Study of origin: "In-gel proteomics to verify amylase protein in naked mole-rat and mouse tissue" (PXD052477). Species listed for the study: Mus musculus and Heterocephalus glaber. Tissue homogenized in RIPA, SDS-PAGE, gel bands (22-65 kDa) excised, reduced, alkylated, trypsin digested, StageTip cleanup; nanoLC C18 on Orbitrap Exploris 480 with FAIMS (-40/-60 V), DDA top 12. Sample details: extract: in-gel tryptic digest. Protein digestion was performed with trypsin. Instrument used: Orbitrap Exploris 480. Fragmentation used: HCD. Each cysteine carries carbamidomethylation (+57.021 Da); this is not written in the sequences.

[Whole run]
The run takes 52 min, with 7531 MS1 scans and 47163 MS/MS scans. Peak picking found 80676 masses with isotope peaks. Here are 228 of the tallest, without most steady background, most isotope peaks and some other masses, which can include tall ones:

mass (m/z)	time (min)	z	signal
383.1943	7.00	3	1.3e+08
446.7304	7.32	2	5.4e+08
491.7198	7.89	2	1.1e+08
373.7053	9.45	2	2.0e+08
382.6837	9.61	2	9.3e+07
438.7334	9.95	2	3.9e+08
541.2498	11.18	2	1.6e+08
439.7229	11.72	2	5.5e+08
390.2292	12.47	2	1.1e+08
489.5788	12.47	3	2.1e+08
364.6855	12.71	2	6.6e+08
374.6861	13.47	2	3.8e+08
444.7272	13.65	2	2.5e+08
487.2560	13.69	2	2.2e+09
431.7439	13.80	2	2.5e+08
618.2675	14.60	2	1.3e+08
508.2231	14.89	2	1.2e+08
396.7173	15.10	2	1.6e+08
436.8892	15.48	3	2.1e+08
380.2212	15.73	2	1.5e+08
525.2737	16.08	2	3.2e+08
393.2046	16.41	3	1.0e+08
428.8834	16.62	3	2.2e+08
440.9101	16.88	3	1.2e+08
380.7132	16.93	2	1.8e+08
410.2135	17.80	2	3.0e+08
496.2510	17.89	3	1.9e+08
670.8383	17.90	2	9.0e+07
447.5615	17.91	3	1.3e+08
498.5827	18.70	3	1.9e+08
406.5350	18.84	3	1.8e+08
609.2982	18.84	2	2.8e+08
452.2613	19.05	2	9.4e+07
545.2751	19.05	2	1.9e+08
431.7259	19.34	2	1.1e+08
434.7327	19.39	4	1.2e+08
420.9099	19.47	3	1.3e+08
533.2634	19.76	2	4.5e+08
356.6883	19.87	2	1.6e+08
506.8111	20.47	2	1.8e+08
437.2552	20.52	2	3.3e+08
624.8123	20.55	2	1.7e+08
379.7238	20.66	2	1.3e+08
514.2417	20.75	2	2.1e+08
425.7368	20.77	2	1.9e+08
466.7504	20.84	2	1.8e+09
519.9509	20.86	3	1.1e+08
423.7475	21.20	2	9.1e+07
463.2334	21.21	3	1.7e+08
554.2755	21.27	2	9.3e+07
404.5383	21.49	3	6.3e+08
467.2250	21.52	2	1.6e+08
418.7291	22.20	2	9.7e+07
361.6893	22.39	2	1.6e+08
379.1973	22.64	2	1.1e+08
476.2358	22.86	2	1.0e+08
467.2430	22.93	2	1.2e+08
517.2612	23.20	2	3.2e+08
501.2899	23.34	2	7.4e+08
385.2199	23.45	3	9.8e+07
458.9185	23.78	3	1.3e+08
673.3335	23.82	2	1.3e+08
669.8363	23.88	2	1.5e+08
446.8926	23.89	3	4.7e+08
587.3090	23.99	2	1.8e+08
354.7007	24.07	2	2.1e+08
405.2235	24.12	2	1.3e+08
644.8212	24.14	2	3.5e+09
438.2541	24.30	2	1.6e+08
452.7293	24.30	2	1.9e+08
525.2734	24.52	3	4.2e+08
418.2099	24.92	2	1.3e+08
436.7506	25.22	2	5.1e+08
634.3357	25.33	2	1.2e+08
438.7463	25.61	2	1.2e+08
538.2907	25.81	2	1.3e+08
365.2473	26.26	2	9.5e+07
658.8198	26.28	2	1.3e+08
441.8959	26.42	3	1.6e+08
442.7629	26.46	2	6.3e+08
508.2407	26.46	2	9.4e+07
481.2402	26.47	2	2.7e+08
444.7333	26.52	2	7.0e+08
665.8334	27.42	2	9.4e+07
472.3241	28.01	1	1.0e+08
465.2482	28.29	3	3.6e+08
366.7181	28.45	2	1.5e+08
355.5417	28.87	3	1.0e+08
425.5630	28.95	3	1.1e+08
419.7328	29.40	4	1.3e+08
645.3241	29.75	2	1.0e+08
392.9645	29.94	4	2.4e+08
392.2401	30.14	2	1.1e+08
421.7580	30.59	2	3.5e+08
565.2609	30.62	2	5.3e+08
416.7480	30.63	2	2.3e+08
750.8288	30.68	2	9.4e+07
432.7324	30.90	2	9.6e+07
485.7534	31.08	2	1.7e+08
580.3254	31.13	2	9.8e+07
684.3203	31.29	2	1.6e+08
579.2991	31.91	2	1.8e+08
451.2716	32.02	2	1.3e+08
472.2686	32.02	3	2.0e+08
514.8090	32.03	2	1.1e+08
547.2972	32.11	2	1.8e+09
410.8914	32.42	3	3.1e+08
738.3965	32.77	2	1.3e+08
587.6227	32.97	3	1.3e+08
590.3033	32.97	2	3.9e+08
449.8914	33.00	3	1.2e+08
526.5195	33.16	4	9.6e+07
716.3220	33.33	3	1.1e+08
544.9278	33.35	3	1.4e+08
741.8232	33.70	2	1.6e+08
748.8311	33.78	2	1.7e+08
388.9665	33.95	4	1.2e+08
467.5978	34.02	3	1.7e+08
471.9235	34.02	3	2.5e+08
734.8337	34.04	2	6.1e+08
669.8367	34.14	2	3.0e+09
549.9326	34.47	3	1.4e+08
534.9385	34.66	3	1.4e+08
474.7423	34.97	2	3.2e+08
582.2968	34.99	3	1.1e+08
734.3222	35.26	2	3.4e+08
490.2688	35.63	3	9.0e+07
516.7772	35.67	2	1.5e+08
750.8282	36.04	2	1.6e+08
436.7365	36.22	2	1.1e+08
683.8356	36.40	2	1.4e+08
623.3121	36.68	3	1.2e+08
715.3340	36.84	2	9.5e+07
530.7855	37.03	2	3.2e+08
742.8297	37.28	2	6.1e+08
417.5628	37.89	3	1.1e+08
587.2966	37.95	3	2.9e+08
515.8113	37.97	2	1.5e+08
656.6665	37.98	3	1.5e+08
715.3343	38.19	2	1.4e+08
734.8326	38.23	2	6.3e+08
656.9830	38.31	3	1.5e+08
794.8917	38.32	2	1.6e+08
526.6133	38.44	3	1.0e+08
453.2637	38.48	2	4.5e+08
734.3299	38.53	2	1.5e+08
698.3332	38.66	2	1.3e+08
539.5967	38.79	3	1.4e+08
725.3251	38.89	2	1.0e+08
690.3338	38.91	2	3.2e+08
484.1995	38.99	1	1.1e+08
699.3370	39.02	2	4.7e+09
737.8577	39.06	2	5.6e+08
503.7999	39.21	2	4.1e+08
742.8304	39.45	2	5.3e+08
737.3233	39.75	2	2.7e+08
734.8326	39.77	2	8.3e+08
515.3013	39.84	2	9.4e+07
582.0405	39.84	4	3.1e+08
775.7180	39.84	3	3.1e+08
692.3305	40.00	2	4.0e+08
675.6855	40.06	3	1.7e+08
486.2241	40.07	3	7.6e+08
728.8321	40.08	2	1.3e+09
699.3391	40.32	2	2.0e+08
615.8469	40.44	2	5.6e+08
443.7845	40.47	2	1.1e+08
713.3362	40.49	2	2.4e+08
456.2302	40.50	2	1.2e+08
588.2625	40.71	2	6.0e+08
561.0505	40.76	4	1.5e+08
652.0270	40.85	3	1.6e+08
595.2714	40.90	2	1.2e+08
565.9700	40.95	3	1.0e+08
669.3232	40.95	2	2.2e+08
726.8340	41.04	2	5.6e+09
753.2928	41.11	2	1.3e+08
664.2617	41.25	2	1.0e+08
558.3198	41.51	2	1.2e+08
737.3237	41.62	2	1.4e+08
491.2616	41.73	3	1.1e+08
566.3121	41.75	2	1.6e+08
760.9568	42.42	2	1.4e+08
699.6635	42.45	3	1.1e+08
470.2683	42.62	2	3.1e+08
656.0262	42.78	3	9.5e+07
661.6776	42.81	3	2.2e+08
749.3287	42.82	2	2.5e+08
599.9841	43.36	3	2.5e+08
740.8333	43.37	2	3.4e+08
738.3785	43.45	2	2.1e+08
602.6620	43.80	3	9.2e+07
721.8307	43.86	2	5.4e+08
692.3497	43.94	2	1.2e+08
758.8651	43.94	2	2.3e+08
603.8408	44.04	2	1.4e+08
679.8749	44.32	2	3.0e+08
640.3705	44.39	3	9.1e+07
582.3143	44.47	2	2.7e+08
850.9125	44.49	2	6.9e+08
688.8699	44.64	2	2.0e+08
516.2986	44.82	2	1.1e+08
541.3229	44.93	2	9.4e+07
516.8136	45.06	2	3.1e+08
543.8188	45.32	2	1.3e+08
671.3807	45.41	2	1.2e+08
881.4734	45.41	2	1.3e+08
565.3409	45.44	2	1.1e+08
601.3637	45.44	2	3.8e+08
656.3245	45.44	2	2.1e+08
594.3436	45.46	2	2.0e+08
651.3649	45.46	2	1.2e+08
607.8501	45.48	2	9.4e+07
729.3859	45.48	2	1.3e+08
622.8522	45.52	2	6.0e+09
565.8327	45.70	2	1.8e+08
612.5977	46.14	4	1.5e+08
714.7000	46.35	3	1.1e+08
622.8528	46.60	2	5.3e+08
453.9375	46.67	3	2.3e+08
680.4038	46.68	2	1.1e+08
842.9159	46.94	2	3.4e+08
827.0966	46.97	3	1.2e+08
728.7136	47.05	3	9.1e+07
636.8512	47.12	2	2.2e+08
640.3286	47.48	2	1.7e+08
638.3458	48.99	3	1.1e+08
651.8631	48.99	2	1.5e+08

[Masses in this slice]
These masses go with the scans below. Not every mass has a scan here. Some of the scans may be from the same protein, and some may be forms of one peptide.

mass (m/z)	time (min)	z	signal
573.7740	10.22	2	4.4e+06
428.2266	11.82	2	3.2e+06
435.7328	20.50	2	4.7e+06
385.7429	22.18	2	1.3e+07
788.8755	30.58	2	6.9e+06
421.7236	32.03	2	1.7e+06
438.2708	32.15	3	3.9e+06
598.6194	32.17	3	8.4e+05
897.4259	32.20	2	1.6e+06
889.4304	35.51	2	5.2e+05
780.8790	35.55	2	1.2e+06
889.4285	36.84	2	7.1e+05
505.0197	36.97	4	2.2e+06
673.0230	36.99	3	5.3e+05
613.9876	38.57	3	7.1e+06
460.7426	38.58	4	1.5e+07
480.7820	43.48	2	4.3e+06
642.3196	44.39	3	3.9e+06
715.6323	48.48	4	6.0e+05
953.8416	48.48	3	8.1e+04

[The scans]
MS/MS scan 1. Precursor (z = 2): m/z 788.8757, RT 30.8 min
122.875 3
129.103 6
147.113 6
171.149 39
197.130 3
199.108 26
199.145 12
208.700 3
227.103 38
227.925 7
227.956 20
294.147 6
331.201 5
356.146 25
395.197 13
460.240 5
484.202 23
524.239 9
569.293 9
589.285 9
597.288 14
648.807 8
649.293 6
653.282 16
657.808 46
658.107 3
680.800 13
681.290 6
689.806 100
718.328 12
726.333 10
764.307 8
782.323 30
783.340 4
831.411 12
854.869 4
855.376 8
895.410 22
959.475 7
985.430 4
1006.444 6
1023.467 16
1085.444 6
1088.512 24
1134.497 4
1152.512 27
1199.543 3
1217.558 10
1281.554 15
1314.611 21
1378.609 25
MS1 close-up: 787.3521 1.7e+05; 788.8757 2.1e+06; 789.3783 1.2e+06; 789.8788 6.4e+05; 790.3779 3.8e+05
Sequence: VVPEEQLEEETM[Oxidation]K, confident, 99%
Protein: Enoyl-CoA hydratase domain-containing protein 3, mitochondrial (Echdc3, A0AAX6PLG8, Heterocephalus glaber)
Assignments: 147.113 y1; 294.147 y2; 395.197 y3; 524.239 y4; 653.282 y5; 782.323 y6; 895.410 y7; 1023.467 y8; 1152.512 y9; 1281.554 y10; 1378.609 y11; 689.806 y11(2+); 199.145 b2; 129.103 y1-H2O; 460.240 y4-CH4SO; 589.285 y5-CH4SO; 718.328 y6-CH4SO; 831.411 y7-CH4SO; 959.475 y8-CH4SO; 1006.444 y8-NH3; 1088.512 y9-CH4SO; 1134.497 y9-H2O; 1217.558 y10-CH4SO; 1314.611 y11-CH4SO; 657.808 y11-CH4SO(2+); 680.800 y11-H2O(2+); 681.290 y11-NH3(2+); 171.149 a2; 197.130 VP internal; 199.108 PE-CO internal; 227.103 PE internal; 356.146 PEE internal; 484.202 PEEQ internal; 597.288 PEEQL internal; 726.333 PEEQLE internal

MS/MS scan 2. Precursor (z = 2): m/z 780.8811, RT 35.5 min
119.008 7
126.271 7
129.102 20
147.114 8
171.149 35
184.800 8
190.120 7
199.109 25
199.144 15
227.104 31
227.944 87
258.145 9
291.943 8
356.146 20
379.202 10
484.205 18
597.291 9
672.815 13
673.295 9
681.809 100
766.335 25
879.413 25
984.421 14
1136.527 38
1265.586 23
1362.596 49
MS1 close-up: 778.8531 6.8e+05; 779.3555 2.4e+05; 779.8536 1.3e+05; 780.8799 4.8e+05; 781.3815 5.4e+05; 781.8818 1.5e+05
Compared with scan 1, this peptide measures about 15.99 Da lighter. The peaks in common include scan 1's b2 and y1. Shifted by that mass: that scan's y3 to 379.202, y6 to 766.335, y7 to 879.413, y9 to 1136.527, y11 to 1362.596.
Sequence: VVPEEQLEEETMK, confident, 99%
Protein: Enoyl-CoA hydratase domain-containing protein 3, mitochondrial (Echdc3, A0AAX6PLG8, Heterocephalus glaber)
Assignments: 147.114 y1; 379.202 y3; 766.335 y6; 879.413 y7; 1136.527 y9; 1362.596 y11; 681.809 y11(2+); 199.144 b2; 129.102 y1-H2O; 672.815 y11-H2O(2+); 673.295 y11-NH3(2+); 1265.586 b11-H2O; 171.149 a2; 199.109 PE-CO internal; 227.104 PE internal; 356.146 PEE internal; 484.205 PEEQ internal; 597.291 PEEQL internal

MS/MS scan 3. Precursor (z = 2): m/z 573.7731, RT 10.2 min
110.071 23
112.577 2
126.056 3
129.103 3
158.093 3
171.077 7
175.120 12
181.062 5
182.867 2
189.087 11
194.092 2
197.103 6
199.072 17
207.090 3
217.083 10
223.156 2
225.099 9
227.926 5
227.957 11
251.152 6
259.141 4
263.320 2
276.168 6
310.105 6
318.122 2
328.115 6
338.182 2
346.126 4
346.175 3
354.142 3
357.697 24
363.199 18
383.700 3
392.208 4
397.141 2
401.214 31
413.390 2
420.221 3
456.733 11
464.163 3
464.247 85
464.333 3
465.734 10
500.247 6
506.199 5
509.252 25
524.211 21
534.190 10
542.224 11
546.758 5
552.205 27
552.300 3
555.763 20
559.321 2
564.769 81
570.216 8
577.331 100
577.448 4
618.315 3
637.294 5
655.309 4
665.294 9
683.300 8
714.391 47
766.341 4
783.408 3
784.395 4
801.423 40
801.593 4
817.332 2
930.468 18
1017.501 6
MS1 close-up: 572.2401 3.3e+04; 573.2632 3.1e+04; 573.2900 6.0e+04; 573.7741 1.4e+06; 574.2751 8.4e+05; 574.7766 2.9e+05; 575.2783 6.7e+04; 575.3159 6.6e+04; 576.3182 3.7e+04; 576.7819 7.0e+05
Sequence: ESESHLTSTR, confident, 99%
Protein: Enoyl-CoA hydratase domain-containing protein 3, mitochondrial (Echdc3, A0AAX6PLG8, Heterocephalus glaber)
Assignments: 175.120 y1; 276.168 y2; 363.199 y3; 464.247 y4; 577.331 y5; 714.391 y6; 357.697 y6(2+); 801.423 y7; 401.214 y7(2+); 930.468 y8; 465.734 y8(2+); 1017.501 y9; 509.252 y9(2+); 217.083 b2; 346.126 b3; 570.216 b5; 683.300 b6; 158.093 y1-NH3; 259.141 y2-NH3; 346.175 y3-NH3; 559.321 y5-H2O; 783.408 y7-H2O; 784.395 y7-NH3; 392.208 y7-H2O(2+); 456.733 y8-H2O(2+); 500.247 y9-H2O(2+); 199.072 b2-H2O; 328.115 b3-H2O; 552.205 b5-H2O; 665.294 b6-H2O; 766.341 b7-H2O; 189.087 a2; 542.224 a5; 655.309 a6; 564.769 p-H2O(2+); 197.103 SH-CO internal; 207.090 SH-H2O internal; 223.156 HL-CO internal; 225.099 SH internal; 251.152 HL internal; 338.182 SHL internal; 354.142 ESH internal; 110.071 H immonium

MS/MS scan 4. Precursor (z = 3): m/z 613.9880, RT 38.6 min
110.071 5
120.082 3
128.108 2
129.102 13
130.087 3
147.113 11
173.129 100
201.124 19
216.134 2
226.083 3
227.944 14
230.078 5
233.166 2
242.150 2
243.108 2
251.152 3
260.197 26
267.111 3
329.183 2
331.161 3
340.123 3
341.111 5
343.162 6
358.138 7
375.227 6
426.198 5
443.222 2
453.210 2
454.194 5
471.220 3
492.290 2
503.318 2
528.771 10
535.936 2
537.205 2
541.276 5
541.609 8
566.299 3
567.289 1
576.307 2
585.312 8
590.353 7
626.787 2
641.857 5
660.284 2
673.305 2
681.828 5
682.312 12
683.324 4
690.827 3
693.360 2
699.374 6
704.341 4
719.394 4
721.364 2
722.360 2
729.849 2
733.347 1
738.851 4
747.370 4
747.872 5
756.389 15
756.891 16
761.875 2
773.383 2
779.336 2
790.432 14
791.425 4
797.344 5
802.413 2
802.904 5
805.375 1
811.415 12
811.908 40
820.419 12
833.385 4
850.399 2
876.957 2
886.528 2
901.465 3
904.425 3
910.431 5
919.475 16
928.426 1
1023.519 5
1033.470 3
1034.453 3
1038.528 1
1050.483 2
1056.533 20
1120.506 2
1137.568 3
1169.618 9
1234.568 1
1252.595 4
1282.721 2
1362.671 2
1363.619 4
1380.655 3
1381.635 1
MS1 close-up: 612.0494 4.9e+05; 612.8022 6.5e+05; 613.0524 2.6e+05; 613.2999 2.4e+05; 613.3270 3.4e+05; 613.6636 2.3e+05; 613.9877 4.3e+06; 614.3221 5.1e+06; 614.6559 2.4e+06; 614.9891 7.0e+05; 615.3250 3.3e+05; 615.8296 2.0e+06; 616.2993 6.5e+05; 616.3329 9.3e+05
Sequence: SLQNDILHEAESKDLK, confident, 99%
Protein: Enoyl-CoA hydratase domain-containing protein 3, mitochondrial (Echdc3, A0AAX6PLG8, Heterocephalus glaber)
Assignments: 147.113 y1; 260.197 y2; 375.227 y3; 503.318 y4; 590.353 y5; 719.394 y6; 790.432 y7; 919.475 y8; 1056.533 y9; 528.771 y9(2+); 1169.618 y10; 585.312 y10(2+); 641.857 y11(2+); 699.374 y12(2+); 756.389 y13(2+); 820.419 y14(2+); 876.957 y15(2+); 201.124 b2; 329.183 b3; 443.222 b4; 129.102 y1-H2O; 130.087 y1-NH3; 901.465 y8-H2O; 1038.528 y9-H2O; 576.307 y10-H2O(2+); 747.872 y13-NH3(2+); 811.415 y14-H2O(2+); 811.908 y14-NH3(2+); 426.198 b4-NH3; 173.129 a2; 216.134 SK internal; 230.078 ND internal; 242.150 LQ internal; 243.108 QN internal; 251.152 LH internal; 267.111 HE internal; 331.161 SKD internal; 343.162 NDI internal; 358.138 QND internal; 471.220 LQND internal; 110.071 H immonium; 756.891 y13(2+)+i

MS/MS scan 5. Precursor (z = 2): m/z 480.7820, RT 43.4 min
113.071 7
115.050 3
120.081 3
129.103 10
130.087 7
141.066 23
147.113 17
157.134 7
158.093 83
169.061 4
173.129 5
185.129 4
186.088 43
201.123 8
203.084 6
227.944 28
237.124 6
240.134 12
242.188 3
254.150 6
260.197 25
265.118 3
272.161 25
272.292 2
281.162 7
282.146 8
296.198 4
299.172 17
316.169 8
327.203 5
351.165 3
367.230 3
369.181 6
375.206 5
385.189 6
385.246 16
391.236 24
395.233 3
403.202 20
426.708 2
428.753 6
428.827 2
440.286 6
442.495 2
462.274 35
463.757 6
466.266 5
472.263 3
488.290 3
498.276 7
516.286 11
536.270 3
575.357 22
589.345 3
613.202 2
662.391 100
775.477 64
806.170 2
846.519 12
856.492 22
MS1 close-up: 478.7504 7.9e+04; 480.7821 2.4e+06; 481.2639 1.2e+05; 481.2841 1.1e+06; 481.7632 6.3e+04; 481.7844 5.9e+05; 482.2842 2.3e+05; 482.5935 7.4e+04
Sequence: NALSLAMLK, confident, 99%
Protein: Enoyl-CoA hydratase domain-containing protein 3, mitochondrial (Echdc3, A0AAX6PLG8, Heterocephalus glaber)
Assignments: 147.113 y1; 260.197 y2; 391.236 y3; 462.274 y4; 575.357 y5; 662.391 y6; 775.477 y7; 846.519 y8; 186.088 b2; 299.172 b3; 129.103 y1-H2O; 130.087 y1-NH3; 242.188 y2-H2O; 169.061 b2-NH3; 281.162 b3-H2O; 282.146 b3-NH3; 369.181 b4-NH3; 158.093 a2; 472.263 p-NH3(2+); 157.134 AL-CO internal; 173.129 LS-CO internal; 185.129 AL internal; 201.123 LS internal; 203.084 AM internal; 254.150 ALS-H2O internal; 272.161 ALS internal; 316.169 LAM internal; 385.246 ALSL internal; 403.202 SLAM internal

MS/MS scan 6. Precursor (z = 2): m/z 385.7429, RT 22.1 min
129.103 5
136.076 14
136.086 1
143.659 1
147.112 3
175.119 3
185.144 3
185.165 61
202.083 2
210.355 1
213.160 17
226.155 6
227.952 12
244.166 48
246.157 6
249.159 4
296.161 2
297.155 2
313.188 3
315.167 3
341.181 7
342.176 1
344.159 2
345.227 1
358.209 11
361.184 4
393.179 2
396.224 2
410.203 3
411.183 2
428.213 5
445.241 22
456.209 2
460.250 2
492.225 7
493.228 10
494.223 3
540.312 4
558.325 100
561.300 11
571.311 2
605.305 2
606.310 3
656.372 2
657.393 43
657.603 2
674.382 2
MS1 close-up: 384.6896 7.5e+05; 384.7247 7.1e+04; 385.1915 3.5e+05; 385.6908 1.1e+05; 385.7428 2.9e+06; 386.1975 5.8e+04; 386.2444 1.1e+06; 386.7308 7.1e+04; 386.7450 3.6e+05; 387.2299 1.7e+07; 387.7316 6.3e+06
Sequence: IVLSNPK, confident, 99%
Protein: Enoyl-CoA hydratase domain-containing protein 3, mitochondrial (Echdc3, A0AAX6PLG8, Heterocephalus glaber)
Assignments: 147.112 y1; 244.166 y2; 358.209 y3; 445.241 y4; 558.325 y5; 657.393 y6; 213.160 b2; 129.103 y1-H2O; 226.155 y2-H2O; 341.181 y3-NH3; 428.213 y4-NH3; 540.312 y5-H2O; 185.165 a2; 202.083 SN internal; 297.155 LSN-H2O internal; 315.167 LSN internal

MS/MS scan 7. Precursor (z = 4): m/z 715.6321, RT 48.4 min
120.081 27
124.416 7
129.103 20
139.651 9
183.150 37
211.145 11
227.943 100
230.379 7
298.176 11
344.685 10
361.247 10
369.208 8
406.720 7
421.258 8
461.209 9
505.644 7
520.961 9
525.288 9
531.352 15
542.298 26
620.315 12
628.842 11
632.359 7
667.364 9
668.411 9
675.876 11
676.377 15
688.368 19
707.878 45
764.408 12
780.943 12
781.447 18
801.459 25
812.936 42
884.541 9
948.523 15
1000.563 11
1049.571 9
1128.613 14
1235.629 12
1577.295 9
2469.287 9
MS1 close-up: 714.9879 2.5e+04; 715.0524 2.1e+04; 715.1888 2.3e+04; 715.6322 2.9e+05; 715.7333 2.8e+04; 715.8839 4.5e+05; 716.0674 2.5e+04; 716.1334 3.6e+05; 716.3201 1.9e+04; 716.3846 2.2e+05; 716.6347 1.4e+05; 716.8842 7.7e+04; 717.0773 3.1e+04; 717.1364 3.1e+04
Sequence: KVALEM[Oxidation]LFTGEPISAQEAM[Oxidation]LHGLLTK, probable, 90%
Protein: Enoyl-CoA hydratase domain-containing protein 3, mitochondrial (Echdc3, A0AAX6PLG8, Heterocephalus glaber)
Assignments: 361.247 y3; 531.352 y5; 668.411 y6; 1128.613 y10; 628.842 y11(2+); 707.878 y13(2+); 764.408 y14(2+); 812.936 y15(2+); 542.298 y15(3+); 688.368 b6; 344.685 b6(2+); 801.459 b7; 948.523 b8; 1049.571 b9; 525.288 b9(2+); 1235.629 b11; 129.103 y1-H2O; 620.315 y11-NH3(2+); 675.876 y13-CH4SO(2+); 780.943 y15-CH4SO(2+); 211.145 b2-NH3; 298.176 PIS internal; 421.258 LHGL internal; 461.209 ALEM[Oxidation] internal; 120.081 F immonium; 676.377 y13-CH4SO(2+)+i; 781.447 y15-CH4SO(2+)+i

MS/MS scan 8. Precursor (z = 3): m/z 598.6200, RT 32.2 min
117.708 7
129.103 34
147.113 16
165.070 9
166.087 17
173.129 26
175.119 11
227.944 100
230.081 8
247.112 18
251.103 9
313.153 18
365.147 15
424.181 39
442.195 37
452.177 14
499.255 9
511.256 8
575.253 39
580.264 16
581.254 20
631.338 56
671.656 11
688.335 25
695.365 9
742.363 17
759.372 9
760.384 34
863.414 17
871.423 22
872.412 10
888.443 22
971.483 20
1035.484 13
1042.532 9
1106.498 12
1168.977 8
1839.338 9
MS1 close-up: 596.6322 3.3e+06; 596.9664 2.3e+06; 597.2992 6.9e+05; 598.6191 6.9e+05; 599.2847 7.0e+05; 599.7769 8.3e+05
Sequence: VM[Oxidation]VDNLAM[Oxidation]QEGQEGIK, confident, 99%
Protein: Enoyl-CoA hydratase domain-containing protein 3, mitochondrial (Echdc3, A0AAX6PLG8, Heterocephalus glaber)
Assignments: 147.113 y1; 631.338 y6; 760.384 y7; 888.443 y8; 1035.484 y9; 247.112 b2; 575.253 b5; 688.335 b6; 759.372 b7; 129.103 y1-H2O; 871.423 y8-NH3; 971.483 y9-CH4SO; 511.256 b5-CH4SO

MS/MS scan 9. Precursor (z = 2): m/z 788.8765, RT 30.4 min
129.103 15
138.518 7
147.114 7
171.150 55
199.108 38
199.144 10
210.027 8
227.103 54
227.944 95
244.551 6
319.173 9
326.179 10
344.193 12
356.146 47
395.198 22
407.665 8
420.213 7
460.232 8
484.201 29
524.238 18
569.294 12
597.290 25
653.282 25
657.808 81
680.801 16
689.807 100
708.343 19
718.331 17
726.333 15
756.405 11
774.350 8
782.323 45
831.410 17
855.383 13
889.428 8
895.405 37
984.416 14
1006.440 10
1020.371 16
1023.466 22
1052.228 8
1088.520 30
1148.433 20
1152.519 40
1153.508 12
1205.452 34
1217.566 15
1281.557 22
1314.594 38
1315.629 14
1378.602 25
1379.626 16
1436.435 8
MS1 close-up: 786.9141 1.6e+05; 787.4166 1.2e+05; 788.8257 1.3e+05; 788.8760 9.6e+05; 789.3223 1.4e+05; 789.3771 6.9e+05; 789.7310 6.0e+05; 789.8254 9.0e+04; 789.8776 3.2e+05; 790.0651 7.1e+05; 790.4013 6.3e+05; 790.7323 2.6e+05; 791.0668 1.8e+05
Same precursor as scan 1 and at about the same time. Shared peaks include that scan's y5, y6, y7, y8, y9, y10, y11 and y11(2+).
Sequence: VVPEEQLEEETM[Oxidation]K, confident, 99%
Protein: Enoyl-CoA hydratase domain-containing protein 3, mitochondrial (Echdc3, A0AAX6PLG8, Heterocephalus glaber)
Assignments: 147.114 y1; 395.198 y3; 524.238 y4; 653.282 y5; 782.323 y6; 895.405 y7; 1023.466 y8; 1152.519 y9; 1281.557 y10; 1378.602 y11; 689.807 y11(2+); 199.144 b2; 129.103 y1-H2O; 718.331 y6-CH4SO; 831.410 y7-CH4SO; 1006.440 y8-NH3; 657.808 y11-CH4SO(2+); 680.801 y11-H2O(2+); 171.150 a2; 356.146 PEE internal; 484.201 PEEQ internal; 597.290 PEEQL internal; 726.333 PEEQLE internal

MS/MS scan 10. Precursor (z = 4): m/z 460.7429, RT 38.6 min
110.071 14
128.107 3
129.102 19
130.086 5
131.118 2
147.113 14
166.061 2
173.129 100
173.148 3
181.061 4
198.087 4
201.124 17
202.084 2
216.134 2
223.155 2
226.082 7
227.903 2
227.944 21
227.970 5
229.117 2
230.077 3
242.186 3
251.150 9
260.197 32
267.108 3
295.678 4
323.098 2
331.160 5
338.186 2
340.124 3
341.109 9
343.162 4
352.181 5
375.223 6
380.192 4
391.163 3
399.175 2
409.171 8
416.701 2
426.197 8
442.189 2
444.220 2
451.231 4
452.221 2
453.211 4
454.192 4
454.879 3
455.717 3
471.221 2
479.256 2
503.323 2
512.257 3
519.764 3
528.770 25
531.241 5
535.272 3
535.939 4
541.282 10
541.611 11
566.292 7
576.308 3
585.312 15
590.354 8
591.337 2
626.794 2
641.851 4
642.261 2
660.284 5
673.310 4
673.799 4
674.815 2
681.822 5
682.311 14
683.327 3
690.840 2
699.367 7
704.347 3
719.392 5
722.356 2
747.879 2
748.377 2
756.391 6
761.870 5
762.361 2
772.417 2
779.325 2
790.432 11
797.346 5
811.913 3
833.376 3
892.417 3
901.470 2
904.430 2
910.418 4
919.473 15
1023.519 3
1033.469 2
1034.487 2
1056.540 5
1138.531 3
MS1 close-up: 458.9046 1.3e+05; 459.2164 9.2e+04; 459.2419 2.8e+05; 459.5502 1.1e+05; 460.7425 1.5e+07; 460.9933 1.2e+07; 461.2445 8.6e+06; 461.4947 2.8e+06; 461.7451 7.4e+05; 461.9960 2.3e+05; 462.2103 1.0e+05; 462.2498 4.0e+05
Same neutral mass as scan 4, in a different charge state and at about the same time. Shared peaks include that scan's y7, y8, y9, y9(2+), y10(2+), y11(2+), y12(2+) and y13(2+).
Sequence: SLQNDILHEAESKDLK, confident, 99%
Protein: Enoyl-CoA hydratase domain-containing protein 3, mitochondrial (Echdc3, A0AAX6PLG8, Heterocephalus glaber)
Assignments: 147.113 y1; 260.197 y2; 375.223 y3; 503.323 y4; 590.354 y5; 295.678 y5(2+); 719.392 y6; 790.432 y7; 919.473 y8; 1056.540 y9; 528.770 y9(2+); 585.312 y10(2+); 641.851 y11(2+); 699.367 y12(2+); 756.391 y13(2+); 201.124 b2; 129.102 y1-H2O; 130.086 y1-NH3; 242.186 y2-H2O; 772.417 y7-H2O; 901.470 y8-H2O; 451.231 y8-H2O(2+); 519.764 y9-H2O(2+); 576.308 y10-H2O(2+); 747.879 y13-NH3(2+); 811.913 y14-NH3(2+); 426.197 b4-NH3; 173.129 a2; 202.084 ND-CO internal; 216.134 SK internal; 223.155 LH-CO internal; 229.117 DI internal; 230.077 ND internal; 251.150 LH internal; 267.108 HE internal; 331.160 SKD internal; 343.162 NDI internal; 380.192 LHE internal; 471.221 LQND internal; 110.071 H immonium; 748.377 y13-NH3(2+)+i

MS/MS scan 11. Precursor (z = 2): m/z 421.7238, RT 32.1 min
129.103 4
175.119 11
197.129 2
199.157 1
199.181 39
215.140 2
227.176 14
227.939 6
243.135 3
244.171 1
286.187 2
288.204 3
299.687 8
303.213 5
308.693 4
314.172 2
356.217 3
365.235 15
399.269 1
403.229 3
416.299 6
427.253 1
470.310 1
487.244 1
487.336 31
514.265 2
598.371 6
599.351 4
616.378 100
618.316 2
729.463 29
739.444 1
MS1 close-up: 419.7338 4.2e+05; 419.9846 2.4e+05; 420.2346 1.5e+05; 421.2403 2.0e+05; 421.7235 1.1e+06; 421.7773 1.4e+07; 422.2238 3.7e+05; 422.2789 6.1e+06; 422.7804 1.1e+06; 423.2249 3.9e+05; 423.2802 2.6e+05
Sequence: [Gln->pyro-Glu]-QLSQDLR, probable, 90%
Protein: Enoyl-CoA hydratase domain-containing protein 3, mitochondrial (Echdc3, A0AAX6PLG8, Heterocephalus glaber)
Assignments: 175.119 y1; 288.204 y2; 403.229 y3; 618.316 y5; 514.265 y4-NH3; 197.129 a2

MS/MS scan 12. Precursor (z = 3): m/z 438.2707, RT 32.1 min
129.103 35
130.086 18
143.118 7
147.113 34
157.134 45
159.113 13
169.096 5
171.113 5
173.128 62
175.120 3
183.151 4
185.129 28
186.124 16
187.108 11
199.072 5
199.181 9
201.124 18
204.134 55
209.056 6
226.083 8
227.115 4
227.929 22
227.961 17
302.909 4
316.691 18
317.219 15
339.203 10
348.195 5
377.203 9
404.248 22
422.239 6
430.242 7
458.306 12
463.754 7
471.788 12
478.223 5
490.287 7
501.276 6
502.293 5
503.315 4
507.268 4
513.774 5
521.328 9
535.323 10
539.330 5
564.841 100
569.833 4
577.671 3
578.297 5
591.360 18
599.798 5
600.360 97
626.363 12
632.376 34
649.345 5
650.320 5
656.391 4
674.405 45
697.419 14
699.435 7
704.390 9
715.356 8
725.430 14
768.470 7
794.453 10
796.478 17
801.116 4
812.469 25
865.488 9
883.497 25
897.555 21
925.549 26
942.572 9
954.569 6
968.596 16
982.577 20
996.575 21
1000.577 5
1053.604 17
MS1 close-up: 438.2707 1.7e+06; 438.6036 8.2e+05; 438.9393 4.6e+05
Sequence: IASVSRPVVSLGK, confident, 99%
Protein: Enoyl-CoA hydratase domain-containing protein 3, mitochondrial (Echdc3, A0AAX6PLG8, Heterocephalus glaber)
Assignments: 147.113 y1; 204.134 y2; 317.219 y3; 159.113 y3(2+); 404.248 y4; 503.315 y5; 699.435 y7; 942.572 y9; 471.788 y9(2+); 521.328 y10(2+); 564.841 y11(2+); 600.360 y12(2+); 185.129 b2; 996.575 b10; 129.103 y1-H2O; 130.086 y1-NH3; 186.124 y2-H2O; 187.108 y2-NH3; 925.549 y9-NH3; 591.360 y12-H2O(2+); 490.287 b10-NH3(2+); 157.134 a2; 968.596 a10; 143.118 LG-CO internal; 171.113 LG internal; 173.128 SL-CO internal; 201.124 SL internal; 430.242 SVSR internal

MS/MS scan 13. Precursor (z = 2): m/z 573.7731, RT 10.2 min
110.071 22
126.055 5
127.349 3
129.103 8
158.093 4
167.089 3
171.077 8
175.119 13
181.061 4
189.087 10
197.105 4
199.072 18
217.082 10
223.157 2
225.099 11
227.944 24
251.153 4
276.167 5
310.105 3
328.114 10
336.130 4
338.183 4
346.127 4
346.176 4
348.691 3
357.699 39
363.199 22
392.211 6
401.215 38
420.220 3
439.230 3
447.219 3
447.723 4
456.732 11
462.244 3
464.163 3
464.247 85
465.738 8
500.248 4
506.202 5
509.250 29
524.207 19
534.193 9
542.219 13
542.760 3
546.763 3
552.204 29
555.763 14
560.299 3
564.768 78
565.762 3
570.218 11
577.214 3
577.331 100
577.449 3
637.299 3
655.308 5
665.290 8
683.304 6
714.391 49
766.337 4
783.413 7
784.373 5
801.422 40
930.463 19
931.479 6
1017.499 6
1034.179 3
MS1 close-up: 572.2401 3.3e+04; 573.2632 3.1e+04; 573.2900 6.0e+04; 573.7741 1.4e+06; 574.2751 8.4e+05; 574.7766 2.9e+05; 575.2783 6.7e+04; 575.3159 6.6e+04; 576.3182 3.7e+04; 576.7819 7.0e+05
The same precursor as scan 3 and at about the same time. The peaks in common include that scan's y6, y6(2+), y7, y7(2+), y8, y8(2+), y9 and y9(2+).
Sequence: ESESHLTSTR, confident, 99%
Protein: Enoyl-CoA hydratase domain-containing protein 3, mitochondrial (Echdc3, A0AAX6PLG8, Heterocephalus glaber)
Assignments: 175.119 y1; 276.167 y2; 363.199 y3; 464.247 y4; 577.331 y5; 714.391 y6; 357.699 y6(2+); 801.422 y7; 401.215 y7(2+); 930.463 y8; 465.738 y8(2+); 1017.499 y9; 509.250 y9(2+); 217.082 b2; 346.127 b3; 570.218 b5; 683.304 b6; 158.093 y1-NH3; 346.176 y3-NH3; 447.219 y4-NH3; 560.299 y5-NH3; 348.691 y6-H2O(2+); 783.413 y7-H2O; 392.211 y7-H2O(2+); 456.732 y8-H2O(2+); 500.248 y9-H2O(2+); 199.072 b2-H2O; 328.114 b3-H2O; 552.204 b5-H2O; 665.290 b6-H2O; 766.337 b7-H2O; 189.087 a2; 542.219 a5; 655.308 a6; 564.768 p-H2O(2+); 197.105 SH-CO internal; 225.099 SH internal; 338.183 SHL internal; 439.230 SHLT internal; 110.071 H immonium

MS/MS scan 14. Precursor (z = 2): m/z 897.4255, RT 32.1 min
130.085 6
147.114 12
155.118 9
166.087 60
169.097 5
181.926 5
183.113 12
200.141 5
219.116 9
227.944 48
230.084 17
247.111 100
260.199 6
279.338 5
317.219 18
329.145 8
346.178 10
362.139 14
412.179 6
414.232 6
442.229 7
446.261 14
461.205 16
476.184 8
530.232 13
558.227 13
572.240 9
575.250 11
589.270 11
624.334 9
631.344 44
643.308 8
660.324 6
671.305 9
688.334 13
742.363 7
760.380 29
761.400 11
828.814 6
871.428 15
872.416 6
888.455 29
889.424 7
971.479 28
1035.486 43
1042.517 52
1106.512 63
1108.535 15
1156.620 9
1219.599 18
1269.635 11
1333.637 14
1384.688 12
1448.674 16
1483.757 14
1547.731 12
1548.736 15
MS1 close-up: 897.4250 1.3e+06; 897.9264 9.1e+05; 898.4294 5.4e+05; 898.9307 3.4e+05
Same neutral mass as scan 8, at another charge and at about the same time. Shared peaks include that scan's b2, b5, b6, y1, y6, y7, y8 and y9.
Sequence: VM[Oxidation]VDNLAM[Oxidation]QEGQEGIK, confident, 99%
Protein: Enoyl-CoA hydratase domain-containing protein 3, mitochondrial (Echdc3, A0AAX6PLG8, Heterocephalus glaber)
Assignments: 147.114 y1; 260.199 y2; 317.219 y3; 446.261 y4; 631.344 y6; 760.380 y7; 888.455 y8; 1035.486 y9; 1106.512 y10; 1219.599 y11; 1333.637 y12; 1448.674 y13; 1547.731 y14; 247.111 b2; 346.178 b3; 461.205 b4; 575.250 b5; 688.334 b6; 130.085 y1-NH3; 742.363 y7-H2O; 871.428 y8-NH3; 971.479 y9-CH4SO; 1042.517 y10-CH4SO; 183.113 b2-CH4SO; 558.227 b5-NH3; 624.334 b6-CH4SO; 671.305 b6-NH3; 219.116 a2; 329.145 VDN internal; 362.139 M[Oxidation]VD internal; 442.229 VDNL internal; 476.184 M[Oxidation]VDN internal; 1548.736 y14+i

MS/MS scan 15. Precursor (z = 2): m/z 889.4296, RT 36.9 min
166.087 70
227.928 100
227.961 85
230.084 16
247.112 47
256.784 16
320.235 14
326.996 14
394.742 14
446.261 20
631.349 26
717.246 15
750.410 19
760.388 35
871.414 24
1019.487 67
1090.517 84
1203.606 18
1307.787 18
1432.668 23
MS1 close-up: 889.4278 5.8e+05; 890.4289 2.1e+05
Compared with scan 14, the neutral mass is about 15.99 Da lighter. Recurring here: scan 14's b2, y4, y6 and y7. Moved by the same mass: scan 14's y9 to 1019.487, y10 to 1090.517, y11 to 1203.606, y13 to 1432.668.
Sequence: VM[Oxidation]VDNLAMQEGQEGIK, confident, 99%
Protein: Enoyl-CoA hydratase domain-containing protein 3, mitochondrial (Echdc3, A0AAX6PLG8, Heterocephalus glaber)
Assignments: 446.261 y4; 631.349 y6; 760.388 y7; 1019.487 y9; 1090.517 y10; 1203.606 y11; 1432.668 y13; 247.112 b2; 871.414 y8-NH3

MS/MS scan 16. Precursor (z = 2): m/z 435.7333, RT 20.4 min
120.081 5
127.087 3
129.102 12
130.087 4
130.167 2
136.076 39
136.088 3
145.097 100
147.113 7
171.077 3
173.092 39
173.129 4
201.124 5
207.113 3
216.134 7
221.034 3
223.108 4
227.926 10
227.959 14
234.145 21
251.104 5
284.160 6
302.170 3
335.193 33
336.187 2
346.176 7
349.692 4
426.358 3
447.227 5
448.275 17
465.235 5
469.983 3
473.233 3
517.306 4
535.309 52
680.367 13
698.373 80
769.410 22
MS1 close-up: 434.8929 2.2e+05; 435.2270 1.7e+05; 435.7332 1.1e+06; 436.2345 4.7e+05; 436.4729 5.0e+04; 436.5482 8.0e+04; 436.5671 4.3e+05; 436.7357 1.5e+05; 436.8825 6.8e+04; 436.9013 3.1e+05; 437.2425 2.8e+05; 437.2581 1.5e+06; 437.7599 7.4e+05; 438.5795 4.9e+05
Sequence: TAYSLTSK, confident, 99%
Protein: Enoyl-CoA hydratase domain-containing protein 3, mitochondrial (Echdc3, A0AAX6PLG8, Heterocephalus glaber)
Assignments: 147.113 y1; 234.145 y2; 335.193 y3; 448.275 y4; 535.309 y5; 698.373 y6; 349.692 y6(2+); 769.410 y7; 173.092 b2; 129.102 y1-H2O; 130.087 y1-NH3; 216.134 y2-H2O; 680.367 y6-H2O; 145.097 a2; 173.129 SL-CO internal; 201.124 SL internal; 223.108 YS-CO internal; 251.104 YS internal; 284.160 SLT-H2O internal; 302.170 SLT internal; 465.235 YSLT internal; 136.076 Y immonium

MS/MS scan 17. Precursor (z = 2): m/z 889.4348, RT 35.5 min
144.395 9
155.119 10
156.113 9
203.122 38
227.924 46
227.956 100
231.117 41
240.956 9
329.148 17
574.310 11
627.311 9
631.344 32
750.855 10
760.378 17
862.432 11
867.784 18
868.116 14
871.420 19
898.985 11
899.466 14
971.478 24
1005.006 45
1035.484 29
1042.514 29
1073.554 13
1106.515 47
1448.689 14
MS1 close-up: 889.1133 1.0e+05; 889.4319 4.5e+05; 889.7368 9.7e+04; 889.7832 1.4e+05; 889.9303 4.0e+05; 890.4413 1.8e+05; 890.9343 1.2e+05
Relative to scan 14, this peptide measures about 15.98 Da lighter. The peaks in common include scan 14's y6, y7, y9, y10 and y13.
Sequence: VMVDNLAM[Oxidation]QEGQEGIK, probable, 90%
Protein: Enoyl-CoA hydratase domain-containing protein 3, mitochondrial (Echdc3, A0AAX6PLG8, Heterocephalus glaber)
Assignments: 574.310 y5; 631.344 y6; 760.378 y7; 1035.484 y9; 1106.515 y10; 1448.689 y13; 231.117 b2; 871.420 y8-NH3; 971.478 y9-CH4SO; 1042.514 y10-CH4SO; 203.122 a2; 329.148 VDN internal

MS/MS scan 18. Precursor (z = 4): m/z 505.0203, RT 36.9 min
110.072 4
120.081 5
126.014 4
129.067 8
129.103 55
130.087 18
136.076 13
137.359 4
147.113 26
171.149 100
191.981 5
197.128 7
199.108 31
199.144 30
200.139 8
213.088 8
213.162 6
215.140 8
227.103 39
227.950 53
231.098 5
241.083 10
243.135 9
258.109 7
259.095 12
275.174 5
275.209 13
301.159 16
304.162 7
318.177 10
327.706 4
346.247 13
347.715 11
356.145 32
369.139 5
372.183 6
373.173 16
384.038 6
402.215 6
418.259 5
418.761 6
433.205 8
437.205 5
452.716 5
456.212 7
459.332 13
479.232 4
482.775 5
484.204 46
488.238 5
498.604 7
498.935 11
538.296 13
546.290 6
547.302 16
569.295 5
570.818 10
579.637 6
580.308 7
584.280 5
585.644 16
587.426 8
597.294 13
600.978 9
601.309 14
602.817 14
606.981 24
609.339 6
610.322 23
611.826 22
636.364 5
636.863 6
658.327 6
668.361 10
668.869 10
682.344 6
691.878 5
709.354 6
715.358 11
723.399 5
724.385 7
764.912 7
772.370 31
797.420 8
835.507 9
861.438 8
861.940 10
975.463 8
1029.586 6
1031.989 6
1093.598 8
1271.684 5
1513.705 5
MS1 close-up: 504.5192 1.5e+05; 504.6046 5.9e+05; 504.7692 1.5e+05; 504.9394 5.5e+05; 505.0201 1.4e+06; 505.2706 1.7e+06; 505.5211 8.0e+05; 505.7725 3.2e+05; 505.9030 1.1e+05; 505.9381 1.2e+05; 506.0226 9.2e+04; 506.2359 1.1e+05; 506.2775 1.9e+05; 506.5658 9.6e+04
Against scan 9, the neutral mass is about 440.31 Da heavier. Recurring here: that scan's b2 and y1. Shifted by that mass: that scan's y3 to 835.507 (y7 here), y5 to 1093.598 (y9 here).
Sequence: VVPEEQLEEETM[Oxidation]KIAKK, confident, 99%
Protein: Enoyl-CoA hydratase domain-containing protein 3, mitochondrial (Echdc3, A0AAX6PLG8, Heterocephalus glaber)
Assignments: 147.113 y1; 275.209 y2; 346.247 y3; 459.332 y4; 587.426 y5; 835.507 y7; 418.259 y7(2+); 482.775 y8(2+); 1093.598 y9; 547.302 y9(2+); 611.826 y10(2+); 668.361 y11(2+); 861.438 y14(2+); 606.981 y15(3+); 199.144 b2; 682.344 b6; 129.103 y1-H2O; 130.087 y1-NH3; 538.296 y9-H2O(2+); 602.817 y10-H2O(2+); 636.364 y11-CH4SO(2+); 723.399 y12-H2O(2+); 171.149 a2; 356.145 PEE internal; 484.204 PEEQ internal; 597.294 PEEQL internal; 636.863 y11-CH4SO(2+)+i; 668.869 y11(2+)+i; 861.940 y14(2+)+i

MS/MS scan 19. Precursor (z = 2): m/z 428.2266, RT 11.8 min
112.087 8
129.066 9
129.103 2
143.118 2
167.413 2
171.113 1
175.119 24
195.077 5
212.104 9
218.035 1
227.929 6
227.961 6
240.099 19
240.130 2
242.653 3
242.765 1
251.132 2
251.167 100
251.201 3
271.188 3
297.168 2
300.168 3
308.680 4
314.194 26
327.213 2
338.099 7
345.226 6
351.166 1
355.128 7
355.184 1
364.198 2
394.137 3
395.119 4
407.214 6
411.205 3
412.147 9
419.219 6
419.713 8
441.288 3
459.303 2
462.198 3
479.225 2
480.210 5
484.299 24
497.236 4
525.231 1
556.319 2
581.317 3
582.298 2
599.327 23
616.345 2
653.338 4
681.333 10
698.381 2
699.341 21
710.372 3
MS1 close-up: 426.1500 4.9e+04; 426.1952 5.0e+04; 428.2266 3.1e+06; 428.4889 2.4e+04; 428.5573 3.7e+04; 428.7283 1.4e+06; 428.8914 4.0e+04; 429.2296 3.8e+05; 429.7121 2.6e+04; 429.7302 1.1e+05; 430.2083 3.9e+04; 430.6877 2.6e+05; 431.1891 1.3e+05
Sequence: [Gln->pyro-Glu]-QQDGIRR, likely, 75%
Protein: Enoyl-CoA hydratase domain-containing protein 3, mitochondrial (Echdc3, A0AAX6PLG8, Heterocephalus glaber), if the peptide is right
Assignments: 175.119 y1; 251.167 y4(2+); 308.680 y5(2+); 240.099 b2; 355.128 b3; 412.147 b4; 525.231 b5; 681.333 b6; 314.194 y2-NH3; 484.299 y4-NH3; 242.653 y4-NH3(2+); 599.327 y5-NH3; 300.168 y5-NH3(2+); 364.198 y6-NH3(2+); 338.099 b3-NH3; 394.137 b4-H2O; 395.119 b4-NH3; 212.104 a2; 497.236 a5; 653.338 a6; 419.219 p-H2O(2+); 419.713 p-NH3(2+); 143.118 GI-CO internal; 171.113 GI internal; 327.213 GIR internal; 112.087 R-NH3 immonium

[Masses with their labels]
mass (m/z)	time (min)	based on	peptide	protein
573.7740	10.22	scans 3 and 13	ESESHLTSTR	Echdc3
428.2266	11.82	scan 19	[Gln->pyro-Glu]-QQDGIRR (uncertain)	Echdc3, if the peptide is right
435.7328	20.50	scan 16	TAYSLTSK	Echdc3
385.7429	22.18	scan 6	IVLSNPK	Echdc3
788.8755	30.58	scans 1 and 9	VVPEEQLEEETM[Oxidation]K	Echdc3
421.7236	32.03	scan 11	[Gln->pyro-Glu]-QLSQDLR	Echdc3
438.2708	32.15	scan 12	IASVSRPVVSLGK	Echdc3
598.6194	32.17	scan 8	VM[Oxidation]VDNLAM[Oxidation]QEGQEGIK	Echdc3
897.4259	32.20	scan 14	VM[Oxidation]VDNLAM[Oxidation]QEGQEGIK	Echdc3
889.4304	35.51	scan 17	VMVDNLAM[Oxidation]QEGQEGIK	Echdc3
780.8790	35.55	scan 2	VVPEEQLEEETMK	Echdc3
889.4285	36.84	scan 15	VM[Oxidation]VDNLAMQEGQEGIK	Echdc3
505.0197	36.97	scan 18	VVPEEQLEEETM[Oxidation]KIAKK	Echdc3
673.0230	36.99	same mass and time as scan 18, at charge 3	VVPEEQLEEETM[Oxidation]KIAKK	Echdc3
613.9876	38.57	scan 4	SLQNDILHEAESKDLK	Echdc3
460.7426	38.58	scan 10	SLQNDILHEAESKDLK	Echdc3
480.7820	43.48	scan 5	NALSLAMLK	Echdc3
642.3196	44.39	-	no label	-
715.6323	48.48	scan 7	KVALEM[Oxidation]LFTGEPISAQEAM[Oxidation]LHGLLTK	Echdc3
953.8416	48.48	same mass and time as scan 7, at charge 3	KVALEM[Oxidation]LFTGEPISAQEAM[Oxidation]LHGLLTK	Echdc3

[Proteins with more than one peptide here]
- Scans 1, 2, 3, 4, 5, 6, 7, 8, 9, 10, 11, 12, 13, 14, 15, 16, 17 and 18: 11 peptides of Enoyl-CoA hydratase domain-containing protein 3, mitochondrial (Echdc3, A0AAX6PLG8, Heterocephalus glaber). These scans cover residues 42-51, 59-65, 68-92, 197-252 and 258-288 of its 300 residues. Scan 19 may belong here too.